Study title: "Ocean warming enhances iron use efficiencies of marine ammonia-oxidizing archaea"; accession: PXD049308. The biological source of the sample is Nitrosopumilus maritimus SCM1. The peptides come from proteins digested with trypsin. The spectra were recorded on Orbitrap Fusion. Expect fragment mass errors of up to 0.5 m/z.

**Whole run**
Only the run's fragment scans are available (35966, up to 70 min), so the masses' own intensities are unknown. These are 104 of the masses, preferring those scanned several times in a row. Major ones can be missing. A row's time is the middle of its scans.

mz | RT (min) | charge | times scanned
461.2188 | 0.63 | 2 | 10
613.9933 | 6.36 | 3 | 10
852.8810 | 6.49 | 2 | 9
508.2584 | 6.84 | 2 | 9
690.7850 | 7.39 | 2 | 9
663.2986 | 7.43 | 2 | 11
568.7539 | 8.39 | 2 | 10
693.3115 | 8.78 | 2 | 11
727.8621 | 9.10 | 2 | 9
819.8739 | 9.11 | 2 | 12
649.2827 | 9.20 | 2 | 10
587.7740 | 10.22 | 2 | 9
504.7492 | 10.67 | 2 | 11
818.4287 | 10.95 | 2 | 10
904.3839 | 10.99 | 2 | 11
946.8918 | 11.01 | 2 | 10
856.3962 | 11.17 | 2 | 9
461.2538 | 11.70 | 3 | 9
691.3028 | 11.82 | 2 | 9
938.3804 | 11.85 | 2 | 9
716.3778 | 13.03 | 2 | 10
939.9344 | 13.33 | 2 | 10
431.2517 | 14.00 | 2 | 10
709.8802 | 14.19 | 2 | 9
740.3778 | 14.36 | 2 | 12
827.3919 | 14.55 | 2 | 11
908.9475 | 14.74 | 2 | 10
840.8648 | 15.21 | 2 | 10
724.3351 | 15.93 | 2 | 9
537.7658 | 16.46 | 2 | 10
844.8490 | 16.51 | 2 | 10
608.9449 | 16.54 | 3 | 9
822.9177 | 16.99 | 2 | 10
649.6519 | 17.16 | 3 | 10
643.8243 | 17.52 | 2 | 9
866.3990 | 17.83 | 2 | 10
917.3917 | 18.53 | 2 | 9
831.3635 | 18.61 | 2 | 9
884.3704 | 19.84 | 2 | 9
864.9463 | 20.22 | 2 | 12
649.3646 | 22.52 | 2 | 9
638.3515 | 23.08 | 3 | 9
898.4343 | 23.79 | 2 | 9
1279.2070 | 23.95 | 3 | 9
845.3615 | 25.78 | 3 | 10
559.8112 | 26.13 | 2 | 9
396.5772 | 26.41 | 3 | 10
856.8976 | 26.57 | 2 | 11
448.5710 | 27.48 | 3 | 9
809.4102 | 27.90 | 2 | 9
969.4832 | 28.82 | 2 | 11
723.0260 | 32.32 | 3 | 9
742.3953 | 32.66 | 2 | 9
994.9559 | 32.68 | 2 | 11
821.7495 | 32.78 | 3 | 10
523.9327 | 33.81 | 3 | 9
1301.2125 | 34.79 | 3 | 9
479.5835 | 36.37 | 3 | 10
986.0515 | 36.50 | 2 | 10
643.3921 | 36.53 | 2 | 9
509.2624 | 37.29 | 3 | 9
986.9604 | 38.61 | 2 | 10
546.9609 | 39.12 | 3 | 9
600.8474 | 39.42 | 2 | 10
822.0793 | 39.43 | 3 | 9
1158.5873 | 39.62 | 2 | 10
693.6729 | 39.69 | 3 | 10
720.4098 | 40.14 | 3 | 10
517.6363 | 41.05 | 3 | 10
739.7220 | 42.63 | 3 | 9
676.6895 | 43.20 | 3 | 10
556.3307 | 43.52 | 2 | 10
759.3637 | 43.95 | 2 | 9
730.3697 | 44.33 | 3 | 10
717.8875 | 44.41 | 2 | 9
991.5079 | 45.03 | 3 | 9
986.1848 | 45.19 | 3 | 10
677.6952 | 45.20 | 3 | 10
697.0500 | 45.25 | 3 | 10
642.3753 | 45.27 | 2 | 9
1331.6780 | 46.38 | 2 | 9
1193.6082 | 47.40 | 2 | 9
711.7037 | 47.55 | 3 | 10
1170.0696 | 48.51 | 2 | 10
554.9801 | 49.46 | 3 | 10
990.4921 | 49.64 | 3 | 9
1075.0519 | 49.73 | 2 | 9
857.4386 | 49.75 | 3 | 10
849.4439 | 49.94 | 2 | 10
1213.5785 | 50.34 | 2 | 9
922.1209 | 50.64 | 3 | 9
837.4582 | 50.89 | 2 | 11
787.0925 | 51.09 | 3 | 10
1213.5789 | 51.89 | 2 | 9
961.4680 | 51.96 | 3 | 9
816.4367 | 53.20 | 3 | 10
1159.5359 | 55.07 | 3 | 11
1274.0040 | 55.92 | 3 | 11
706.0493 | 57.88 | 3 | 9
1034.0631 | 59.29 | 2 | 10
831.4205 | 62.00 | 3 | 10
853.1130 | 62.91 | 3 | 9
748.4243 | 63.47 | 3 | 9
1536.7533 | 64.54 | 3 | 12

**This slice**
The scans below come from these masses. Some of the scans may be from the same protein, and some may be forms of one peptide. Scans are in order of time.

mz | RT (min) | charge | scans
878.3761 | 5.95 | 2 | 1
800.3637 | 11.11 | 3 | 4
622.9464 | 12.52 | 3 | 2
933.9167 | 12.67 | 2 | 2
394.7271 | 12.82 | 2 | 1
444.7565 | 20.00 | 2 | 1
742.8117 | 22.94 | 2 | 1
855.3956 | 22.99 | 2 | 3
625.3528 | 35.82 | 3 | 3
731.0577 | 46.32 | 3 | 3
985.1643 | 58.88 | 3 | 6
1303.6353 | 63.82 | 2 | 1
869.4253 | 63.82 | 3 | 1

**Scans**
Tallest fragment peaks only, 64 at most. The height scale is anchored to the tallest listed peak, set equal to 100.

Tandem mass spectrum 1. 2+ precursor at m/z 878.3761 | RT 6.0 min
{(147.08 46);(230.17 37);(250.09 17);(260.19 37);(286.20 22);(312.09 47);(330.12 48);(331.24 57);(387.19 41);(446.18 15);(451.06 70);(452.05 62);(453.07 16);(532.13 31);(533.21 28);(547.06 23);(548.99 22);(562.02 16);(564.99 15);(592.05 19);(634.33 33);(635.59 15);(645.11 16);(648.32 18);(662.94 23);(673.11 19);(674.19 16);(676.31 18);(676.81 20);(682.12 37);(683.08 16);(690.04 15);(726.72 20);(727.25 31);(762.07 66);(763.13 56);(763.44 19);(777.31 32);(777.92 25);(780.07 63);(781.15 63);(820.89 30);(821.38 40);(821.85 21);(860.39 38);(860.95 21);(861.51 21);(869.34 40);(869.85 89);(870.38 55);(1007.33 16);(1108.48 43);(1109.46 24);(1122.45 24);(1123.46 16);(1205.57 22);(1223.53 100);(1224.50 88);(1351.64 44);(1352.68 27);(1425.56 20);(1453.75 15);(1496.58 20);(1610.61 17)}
ID: DSTTKDDDEDTSDALK - confident
Explained peaks: 147.08 (y1), 260.19 (y2), 286.20 (b3-H2O), 331.24 (y3), 387.19 (b4-H2O), 446.18 (y4), 634.33 (y6), 648.32 (b6), 676.31 (y12++), 727.25 (y13++), 763.44 (b7), 777.31 (y14++), 820.89 (y15++), 869.85 (parent-H2O++), 1007.33 (b9), 1108.48 (y10), 1109.46 (y10 M+1), 1122.45 (b10), 1123.46 (b10 M+1), 1205.57 (y11-H2O or b11-H2O), 1223.53 (y11), 1224.50 (y11 M+1), 1351.64 (y12), 1352.68 (y12 M+1), 1425.56 (b13), 1496.58 (b14)

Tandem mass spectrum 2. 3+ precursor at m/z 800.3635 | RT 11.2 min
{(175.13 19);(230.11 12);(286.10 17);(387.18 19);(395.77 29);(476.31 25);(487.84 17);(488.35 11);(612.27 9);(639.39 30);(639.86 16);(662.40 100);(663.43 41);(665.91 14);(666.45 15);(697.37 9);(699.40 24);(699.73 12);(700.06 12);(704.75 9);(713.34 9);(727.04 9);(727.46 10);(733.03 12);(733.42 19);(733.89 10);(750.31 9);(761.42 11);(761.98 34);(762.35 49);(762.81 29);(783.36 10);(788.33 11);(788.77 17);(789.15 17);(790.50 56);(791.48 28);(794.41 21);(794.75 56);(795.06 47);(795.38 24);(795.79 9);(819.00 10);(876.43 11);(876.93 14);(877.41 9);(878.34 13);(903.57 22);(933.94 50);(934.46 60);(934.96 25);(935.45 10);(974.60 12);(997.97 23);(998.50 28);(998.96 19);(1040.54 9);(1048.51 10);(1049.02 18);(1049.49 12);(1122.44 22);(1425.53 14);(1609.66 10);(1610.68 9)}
Against scan 1, the neutral mass is about 643.33 Da heavier. Shared peaks include that scan's b10 and b13. Moved by the same mass, divided by the ion's charge: scan 1's y1 to 790.50 (y7 here), y2 to 903.57 (y8 here), y3 to 974.60 (y9 here), y12++ to 997.97 (y18++ here), y13++ to 1048.51 (y19++ here).
ID: DSTTKDDDEDTSDALKGESTIR - confident
Explained peaks: 175.13 (y1), 286.10 (b3-H2O), 387.18 (b4-H2O), 395.77 (y7++), 476.31 (y4), 487.84 (y9++), 612.27 (b11++), 639.39 (y12++), 662.40 (y6), 663.43 (y6 M+1), 665.91 (y18+++), 713.34 (b13++), 761.42 (y14++), 762.35 (y21+++), 790.50 (y7), 791.48 (y7 M+1), 794.75 (parent-H2O+++), 819.00 (y15++), 876.43 (y16++), 878.34 (b8), 903.57 (y8), 933.94 (y17++), 974.60 (y9), 997.97 (y18++), 1048.51 (y19++), 1122.44 (b10), 1425.53 (b13), 1609.66 (b15), 1610.68 (b15 M+1)

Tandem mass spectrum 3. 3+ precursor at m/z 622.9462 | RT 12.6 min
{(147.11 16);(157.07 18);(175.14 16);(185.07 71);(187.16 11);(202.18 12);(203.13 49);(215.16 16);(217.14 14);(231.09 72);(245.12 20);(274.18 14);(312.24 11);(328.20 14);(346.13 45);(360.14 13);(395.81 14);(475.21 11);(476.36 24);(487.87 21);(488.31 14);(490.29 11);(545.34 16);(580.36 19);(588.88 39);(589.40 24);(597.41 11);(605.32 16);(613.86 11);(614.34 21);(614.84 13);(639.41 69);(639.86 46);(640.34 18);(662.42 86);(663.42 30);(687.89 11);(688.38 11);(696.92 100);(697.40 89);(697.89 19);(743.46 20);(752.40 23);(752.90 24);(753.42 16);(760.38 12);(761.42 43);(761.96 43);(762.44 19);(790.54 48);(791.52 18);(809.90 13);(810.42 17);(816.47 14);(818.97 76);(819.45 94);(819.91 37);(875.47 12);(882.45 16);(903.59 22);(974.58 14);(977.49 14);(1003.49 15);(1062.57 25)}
Compared with scan 2, the neutral mass is about 532.25 Da lighter. Shared peaks include that scan's y7, y7++, y8, y9, y9++, y12++, y14++ and y15++. Moved by the same mass: scan 2's b8 to 346.13 (b3 here).
ID: DDDEDTSDALKGESTIR - confident
Explained peaks: 175.14 (y1), 203.13 (a2), 231.09 (b2), 328.20 (b3-H2O), 346.13 (b3), 395.81 (y7++), 475.21 (b4), 476.36 (y4), 487.87 (y9++), 545.34 (y10++), 588.88 (y11++), 605.32 (y5), 639.41 (y12++), 662.42 (y6), 663.42 (y6 M+1), 696.92 (y13++), 760.38 (b7-H2O), 761.42 (y14++), 790.54 (y7), 791.52 (y7 M+1), 818.97 (y15++), 903.59 (y8), 974.58 (y9)

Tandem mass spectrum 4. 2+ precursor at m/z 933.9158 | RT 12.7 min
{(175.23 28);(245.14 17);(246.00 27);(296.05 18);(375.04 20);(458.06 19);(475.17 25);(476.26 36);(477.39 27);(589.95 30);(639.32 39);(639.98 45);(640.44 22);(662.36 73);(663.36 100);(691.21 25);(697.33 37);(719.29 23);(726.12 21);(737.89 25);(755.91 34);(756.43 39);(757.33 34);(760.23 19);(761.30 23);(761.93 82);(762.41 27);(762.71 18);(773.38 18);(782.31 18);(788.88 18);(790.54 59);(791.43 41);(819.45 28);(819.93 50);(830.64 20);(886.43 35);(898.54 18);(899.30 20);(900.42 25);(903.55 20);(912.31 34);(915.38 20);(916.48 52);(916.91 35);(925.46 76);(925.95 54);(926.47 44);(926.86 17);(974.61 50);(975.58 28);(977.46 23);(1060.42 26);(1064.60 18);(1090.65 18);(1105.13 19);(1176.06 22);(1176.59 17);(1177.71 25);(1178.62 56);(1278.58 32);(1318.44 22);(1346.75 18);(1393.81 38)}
Same neutral mass as scan 3, at another charge and at about the same time. The peaks in common include scan 3's y1, y4, y6, y7, y8, y9, y12++ and y13++.
ID: DDDEDTSDALKGESTIR - confident
Explained peaks: 175.23 (y1), 475.17 (b4), 476.26 (y4), 639.32 (y12++), 662.36 (y6), 691.21 (b6), 697.33 (y13++), 760.23 (b7-H2O), 761.30 (y14++ or b7-NH3), 773.38 (y7-NH3), 790.54 (y7), 903.55 (y8), 974.61 (y9), 975.58 (y9 M+1), 1176.59 (y11)

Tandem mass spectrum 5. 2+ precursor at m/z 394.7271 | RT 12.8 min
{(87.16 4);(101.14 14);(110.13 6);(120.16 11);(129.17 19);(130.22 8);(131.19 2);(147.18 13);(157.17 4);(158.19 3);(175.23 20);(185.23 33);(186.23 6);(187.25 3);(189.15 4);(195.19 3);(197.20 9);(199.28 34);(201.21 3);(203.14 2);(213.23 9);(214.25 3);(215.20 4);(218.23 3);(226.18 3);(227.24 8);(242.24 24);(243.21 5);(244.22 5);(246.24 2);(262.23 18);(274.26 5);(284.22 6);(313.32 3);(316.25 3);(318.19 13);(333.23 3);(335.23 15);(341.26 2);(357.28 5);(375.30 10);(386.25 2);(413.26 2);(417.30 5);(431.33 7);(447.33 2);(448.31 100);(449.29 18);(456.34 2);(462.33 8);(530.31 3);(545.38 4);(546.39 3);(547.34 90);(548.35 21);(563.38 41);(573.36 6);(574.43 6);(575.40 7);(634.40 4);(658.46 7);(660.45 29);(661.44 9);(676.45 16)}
ID: GALVLC[Carbamidomethyl]R - confident
Explained peaks: 101.14 (a2), 129.17 (b2), 157.17 (y1-H2O), 175.23 (y1), 242.24 (b3), 313.32 (a4), 318.19 (y2-NH3), 335.23 (y2), 341.26 (b4), 431.33 (y3-NH3), 448.31 (y3), 449.29 (y3 M+1), 530.31 (y4-NH3), 547.34 (y4), 548.35 (y4 M+1), 660.45 (y5), 661.44 (y5 M+1)

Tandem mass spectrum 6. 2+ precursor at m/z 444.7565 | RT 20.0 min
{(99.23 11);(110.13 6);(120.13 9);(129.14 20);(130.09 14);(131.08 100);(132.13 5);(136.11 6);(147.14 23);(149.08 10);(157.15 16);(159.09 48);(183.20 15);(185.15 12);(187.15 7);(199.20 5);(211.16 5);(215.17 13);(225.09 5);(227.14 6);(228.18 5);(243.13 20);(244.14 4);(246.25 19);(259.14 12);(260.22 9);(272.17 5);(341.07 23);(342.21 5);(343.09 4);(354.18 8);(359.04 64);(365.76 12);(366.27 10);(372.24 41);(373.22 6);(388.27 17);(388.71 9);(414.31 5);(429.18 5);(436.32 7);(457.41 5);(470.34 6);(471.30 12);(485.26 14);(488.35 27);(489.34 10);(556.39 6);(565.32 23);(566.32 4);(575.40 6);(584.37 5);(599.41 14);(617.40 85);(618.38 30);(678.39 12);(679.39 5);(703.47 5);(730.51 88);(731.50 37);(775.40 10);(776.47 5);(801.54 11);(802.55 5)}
ID: SAIEELVK - confident
Explained peaks: 129.14 (y1-H2O), 131.08 (a2), 147.14 (y1), 159.09 (b2), 246.25 (y2), 272.17 (b3), 365.76 (y6++), 470.34 (y4-H2O), 471.30 (y4-NH3), 488.35 (y4), 489.34 (y4 M+1), 599.41 (y5-H2O), 617.40 (y5), 618.38 (y5 M+1), 730.51 (y6), 731.50 (y6 M+1), 801.54 (y7), 802.55 (y7 M+1)

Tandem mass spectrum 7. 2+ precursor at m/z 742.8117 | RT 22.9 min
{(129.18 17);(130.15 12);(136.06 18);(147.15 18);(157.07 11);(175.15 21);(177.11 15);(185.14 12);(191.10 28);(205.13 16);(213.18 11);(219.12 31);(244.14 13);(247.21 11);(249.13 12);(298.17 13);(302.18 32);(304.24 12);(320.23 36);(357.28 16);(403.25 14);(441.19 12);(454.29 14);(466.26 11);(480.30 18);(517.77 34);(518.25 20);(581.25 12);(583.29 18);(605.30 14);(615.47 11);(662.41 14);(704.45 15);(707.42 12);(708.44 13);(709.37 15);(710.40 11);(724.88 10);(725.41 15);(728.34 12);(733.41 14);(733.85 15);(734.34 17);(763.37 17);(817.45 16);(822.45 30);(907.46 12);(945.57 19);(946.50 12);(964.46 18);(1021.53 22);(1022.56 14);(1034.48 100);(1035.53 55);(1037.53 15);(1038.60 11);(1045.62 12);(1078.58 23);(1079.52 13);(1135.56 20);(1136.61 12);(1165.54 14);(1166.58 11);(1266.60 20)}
ID: AFTMPDC[Carbamidomethyl]HAFC[Carbamidomethyl]K - confident
Explained peaks: 129.18 (y1-H2O), 147.15 (y1), 191.10 (a2), 219.12 (b2), 302.18 (b3-H2O), 320.23 (b3), 454.29 (y3), 517.77 (y8++), 583.29 (y9++), 662.41 (y5), 707.42 (y11++), 733.85 (parent-H2O++), 822.45 (y6), 1034.48 (y8), 1035.53 (y8 M+1), 1165.54 (y9), 1166.58 (y9 M+1), 1266.60 (y10)

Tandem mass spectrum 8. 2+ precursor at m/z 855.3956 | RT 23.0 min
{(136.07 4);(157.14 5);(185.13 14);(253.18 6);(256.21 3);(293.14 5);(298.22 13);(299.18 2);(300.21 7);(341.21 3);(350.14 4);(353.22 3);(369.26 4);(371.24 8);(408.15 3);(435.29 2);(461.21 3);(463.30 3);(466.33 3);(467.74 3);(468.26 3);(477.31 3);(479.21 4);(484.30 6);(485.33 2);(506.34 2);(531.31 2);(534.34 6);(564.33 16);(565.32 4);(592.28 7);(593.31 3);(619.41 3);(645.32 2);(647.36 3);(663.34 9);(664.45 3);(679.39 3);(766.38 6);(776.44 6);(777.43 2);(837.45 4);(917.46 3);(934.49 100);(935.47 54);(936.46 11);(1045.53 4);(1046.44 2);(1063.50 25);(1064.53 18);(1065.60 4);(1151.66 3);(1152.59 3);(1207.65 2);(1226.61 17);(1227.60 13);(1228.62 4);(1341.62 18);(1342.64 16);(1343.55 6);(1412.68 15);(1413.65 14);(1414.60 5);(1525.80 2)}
ID: LAIADYEPASDSGNMR - confident
Explained peaks: 136.07 (imm(Y)), 185.13 (b2), 298.22 (b3), 369.26 (b4), 466.33 (b5-H2O), 467.74 (y9++), 477.31 (y4), 484.30 (b5), 485.33 (b5 M+1), 564.33 (y5), 565.32 (y5 M+1), 619.41 (a6), 647.36 (b6), 679.39 (y6), 766.38 (y7), 776.44 (b7), 777.43 (b7 M+1), 837.45 (y8), 917.46 (y9-NH3), 934.49 (y9), 935.47 (y9 M+1), 1045.53 (y10-H2O), 1063.50 (y10), 1064.53 (y10 M+1), 1226.61 (y11), 1227.60 (y11 M+1), 1341.62 (y12), 1342.64 (y12 M+1), 1412.68 (y13), 1413.65 (y13 M+1), 1525.80 (y14)

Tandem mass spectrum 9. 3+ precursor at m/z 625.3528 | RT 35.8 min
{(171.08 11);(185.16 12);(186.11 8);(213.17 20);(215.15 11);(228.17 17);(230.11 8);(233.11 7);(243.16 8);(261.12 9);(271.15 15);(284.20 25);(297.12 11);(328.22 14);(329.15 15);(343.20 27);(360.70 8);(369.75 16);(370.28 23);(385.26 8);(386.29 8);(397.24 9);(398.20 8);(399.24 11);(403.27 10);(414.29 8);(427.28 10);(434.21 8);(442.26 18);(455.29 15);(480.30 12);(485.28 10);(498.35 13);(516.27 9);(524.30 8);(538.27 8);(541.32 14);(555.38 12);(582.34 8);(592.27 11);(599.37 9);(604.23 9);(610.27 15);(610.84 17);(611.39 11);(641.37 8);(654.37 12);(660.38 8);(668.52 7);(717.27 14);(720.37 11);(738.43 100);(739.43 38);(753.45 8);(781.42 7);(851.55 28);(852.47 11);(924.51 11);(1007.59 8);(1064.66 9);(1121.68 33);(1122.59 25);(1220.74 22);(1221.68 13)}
ID: INDVLVVGGGVIPEIDHK - confident
Explained peaks: 228.17 (b2), 284.20 (y2), 343.20 (b3), 360.70 (y6-H2O++), 369.75 (y6++), 399.24 (y3), 414.29 (a4), 434.21 (b9++), 442.26 (b4), 538.27 (b5-NH3), 555.38 (b5), 610.84 (y12++), 641.37 (y5), 654.37 (b6), 660.38 (y13++), 717.27 (y14++), 720.37 (y6-H2O), 738.43 (y6), 739.43 (y6 M+1), 753.45 (b7), 851.55 (y7), 852.47 (y7 M+1), 924.51 (b10), 1007.59 (y9), 1064.66 (y10), 1121.68 (y11), 1122.59 (y11 M+1), 1220.74 (y12), 1221.68 (y12 M+1)

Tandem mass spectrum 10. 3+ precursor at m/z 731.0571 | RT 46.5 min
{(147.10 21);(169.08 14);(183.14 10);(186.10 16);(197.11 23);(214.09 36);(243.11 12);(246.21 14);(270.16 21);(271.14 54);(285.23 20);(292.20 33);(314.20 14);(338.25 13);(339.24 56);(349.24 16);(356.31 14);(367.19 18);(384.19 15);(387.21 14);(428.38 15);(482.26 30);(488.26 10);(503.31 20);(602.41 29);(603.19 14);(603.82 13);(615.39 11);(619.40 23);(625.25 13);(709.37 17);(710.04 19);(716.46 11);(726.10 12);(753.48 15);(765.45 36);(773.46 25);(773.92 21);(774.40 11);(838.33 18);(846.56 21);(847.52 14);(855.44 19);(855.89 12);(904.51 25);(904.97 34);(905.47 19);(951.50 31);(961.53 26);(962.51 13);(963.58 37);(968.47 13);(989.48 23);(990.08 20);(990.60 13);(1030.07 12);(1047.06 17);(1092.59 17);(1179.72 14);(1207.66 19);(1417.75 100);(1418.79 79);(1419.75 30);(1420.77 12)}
ID: VNGIVYKPIDMDNLMEIVK - confident
Explained peaks: 147.10 (y1), 186.10 (a2), 197.11 (b2-NH3), 214.09 (b2), 243.11 (a3), 246.21 (y2), 271.14 (b3), 367.19 (b4-NH3), 384.19 (b4), 488.26 (y4), 619.40 (y5), 709.37 (y12++), 773.46 (y13++), 846.56 (y7), 847.52 (y7 M+1), 904.51 (y15++), 961.53 (y8), 962.51 (y8 M+1), 989.48 (y17++), 1092.59 (y9), 1207.66 (y10), 1417.75 (y12), 1418.79 (y12 M+1)

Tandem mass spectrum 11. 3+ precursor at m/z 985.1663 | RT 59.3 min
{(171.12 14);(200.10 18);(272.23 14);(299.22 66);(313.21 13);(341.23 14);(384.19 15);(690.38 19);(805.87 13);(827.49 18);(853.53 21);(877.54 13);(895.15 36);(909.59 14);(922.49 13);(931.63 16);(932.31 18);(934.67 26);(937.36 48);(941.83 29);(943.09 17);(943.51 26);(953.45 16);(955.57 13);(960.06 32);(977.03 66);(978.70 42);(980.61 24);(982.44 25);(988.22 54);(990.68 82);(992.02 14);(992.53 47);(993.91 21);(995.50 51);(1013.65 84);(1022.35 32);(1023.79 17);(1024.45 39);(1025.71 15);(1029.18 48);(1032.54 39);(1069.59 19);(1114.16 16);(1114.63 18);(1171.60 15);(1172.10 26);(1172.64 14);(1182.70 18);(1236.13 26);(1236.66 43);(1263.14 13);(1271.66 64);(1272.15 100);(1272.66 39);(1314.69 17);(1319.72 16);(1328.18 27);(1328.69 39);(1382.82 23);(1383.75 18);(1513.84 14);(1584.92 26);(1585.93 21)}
ID: VAQIAEDEDVDAIAMSLLNGAHGTLFPR - confident
Explained peaks: 171.12 (b2), 272.23 (y2), 299.22 (b3), 384.19 (a4), 690.38 (y6), 827.49 (y7), 877.54 (b17-H2O++), 953.45 (b9-H2O), 955.57 (y9), 992.02 (y19++), 1069.59 (y10), 1114.16 (y21++), 1171.60 (y22++), 1182.70 (y11), 1236.13 (y23++), 1271.66 (y24++), 1328.18 (y25++), 1382.82 (y13), 1383.75 (y13 M+1), 1513.84 (y14), 1584.92 (y15), 1585.93 (y15 M+1)

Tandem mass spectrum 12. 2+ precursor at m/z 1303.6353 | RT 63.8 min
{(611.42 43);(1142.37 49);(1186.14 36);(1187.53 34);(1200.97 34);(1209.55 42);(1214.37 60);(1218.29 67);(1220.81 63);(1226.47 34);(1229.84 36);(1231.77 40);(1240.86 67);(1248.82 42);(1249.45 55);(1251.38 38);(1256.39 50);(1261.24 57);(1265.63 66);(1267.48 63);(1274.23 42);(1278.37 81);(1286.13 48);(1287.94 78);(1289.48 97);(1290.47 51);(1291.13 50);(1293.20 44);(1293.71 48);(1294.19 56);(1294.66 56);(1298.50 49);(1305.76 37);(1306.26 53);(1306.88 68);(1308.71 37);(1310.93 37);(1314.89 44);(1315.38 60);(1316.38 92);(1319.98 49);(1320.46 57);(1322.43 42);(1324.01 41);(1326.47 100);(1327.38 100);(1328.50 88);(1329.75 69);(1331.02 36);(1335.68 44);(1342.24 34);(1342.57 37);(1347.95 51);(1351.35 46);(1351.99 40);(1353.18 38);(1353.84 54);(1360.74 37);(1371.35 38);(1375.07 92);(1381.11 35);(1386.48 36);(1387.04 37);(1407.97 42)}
ID: ITGIVVDDEPDIVDVFSEMLEDR - possible
Explained peaks: 1294.66 (parent-H2O++)

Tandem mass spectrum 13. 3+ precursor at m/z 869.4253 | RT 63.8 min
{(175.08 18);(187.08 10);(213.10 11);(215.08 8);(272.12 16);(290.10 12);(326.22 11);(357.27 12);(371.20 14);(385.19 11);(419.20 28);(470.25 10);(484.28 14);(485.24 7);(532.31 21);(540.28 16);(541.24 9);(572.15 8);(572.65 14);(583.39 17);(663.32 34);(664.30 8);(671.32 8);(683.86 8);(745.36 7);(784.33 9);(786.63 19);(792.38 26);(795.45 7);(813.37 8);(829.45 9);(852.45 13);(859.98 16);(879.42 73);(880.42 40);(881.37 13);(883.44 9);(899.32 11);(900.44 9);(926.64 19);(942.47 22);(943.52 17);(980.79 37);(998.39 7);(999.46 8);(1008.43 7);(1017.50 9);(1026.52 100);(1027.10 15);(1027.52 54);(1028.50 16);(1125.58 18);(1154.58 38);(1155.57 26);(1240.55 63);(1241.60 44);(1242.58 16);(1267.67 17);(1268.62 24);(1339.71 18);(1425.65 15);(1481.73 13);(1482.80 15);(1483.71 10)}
ID: ITGIVVDDEPDIVDVFSEMLEDR - confident
Explained peaks: 175.08 (y1), 187.08 (a2), 215.08 (b2), 272.12 (b3 or y2-H2O), 290.10 (y2), 357.27 (a4), 385.19 (b4), 419.20 (y3), 484.28 (b5), 532.31 (y4), 583.39 (b6), 663.32 (y5), 664.30 (y5 M+1), 683.86 (b13++), 784.33 (y13++), 792.38 (y6), 795.45 (b8-H2O), 813.37 (b8), 879.42 (y7), 880.42 (y7 M+1), 942.47 (b9), 943.52 (b9 M+1), 1008.43 (y8-H2O), 1026.52 (y8), 1125.58 (y9), 1154.58 (b11), 1155.57 (b11 M+1), 1240.55 (y10), 1241.60 (y10 M+1), 1267.67 (b12), 1339.71 (y11), 1481.73 (b14), 1482.80 (b14 M+1)

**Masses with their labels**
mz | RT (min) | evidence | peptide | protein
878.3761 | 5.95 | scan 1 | DSTTKDDDEDTSDALK | thrS
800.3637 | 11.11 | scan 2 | DSTTKDDDEDTSDALKGESTIR | thrS
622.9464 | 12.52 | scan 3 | DDDEDTSDALKGESTIR | thrS
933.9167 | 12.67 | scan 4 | DDDEDTSDALKGESTIR | thrS
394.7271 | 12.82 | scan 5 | GALVLC[Carbamidomethyl]R | Cobalamin B12-binding domain protein (A9A2E3)
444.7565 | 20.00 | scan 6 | SAIEELVK | thrS
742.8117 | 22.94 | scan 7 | AFTMPDC[Carbamidomethyl]HAFC[Carbamidomethyl]K | thrS
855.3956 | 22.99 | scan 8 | LAIADYEPASDSGNMR | thrS
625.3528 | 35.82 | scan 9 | INDVLVVGGGVIPEIDHK | Cobalamin B12-binding domain protein (A9A2E3)
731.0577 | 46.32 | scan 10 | VNGIVYKPIDMDNLMEIVK | Response regulator receiver protein (A9A5E9)
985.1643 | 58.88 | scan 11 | VAQIAEDEDVDAIAMSLLNGAHGTLFPR | Cobalamin B12-binding domain protein (A9A2E3)
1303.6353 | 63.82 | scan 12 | ITGIVVDDEPDIVDVFSEMLEDR (uncertain) | Response regulator receiver protein (A9A5E9), if the peptide is right
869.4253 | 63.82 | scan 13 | ITGIVVDDEPDIVDVFSEMLEDR | Response regulator receiver protein (A9A5E9)

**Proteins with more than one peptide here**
- Scans 1, 2, 3, 4, 6, 7 and 8: 6 peptides of Threonine--tRNA ligase (thrS, A9A2B1). These scans cover residues 136-157, 210-225, 339-350 and 396-403 of its 621 residues.
- Scans 5, 9 and 11: 3 peptides of Cobalamin B12-binding domain protein (Nmar_0958, A9A2E3). These scans cover residues 25-31, 52-79 and 89-106 of its 140 residues.
- Scans 10 and 13: 2 peptides of Response regulator receiver protein (Nmar_0452, A9A5E9). These scans cover residues 8-30 and 103-121 of its 130 residues. Scan 12 may belong here too.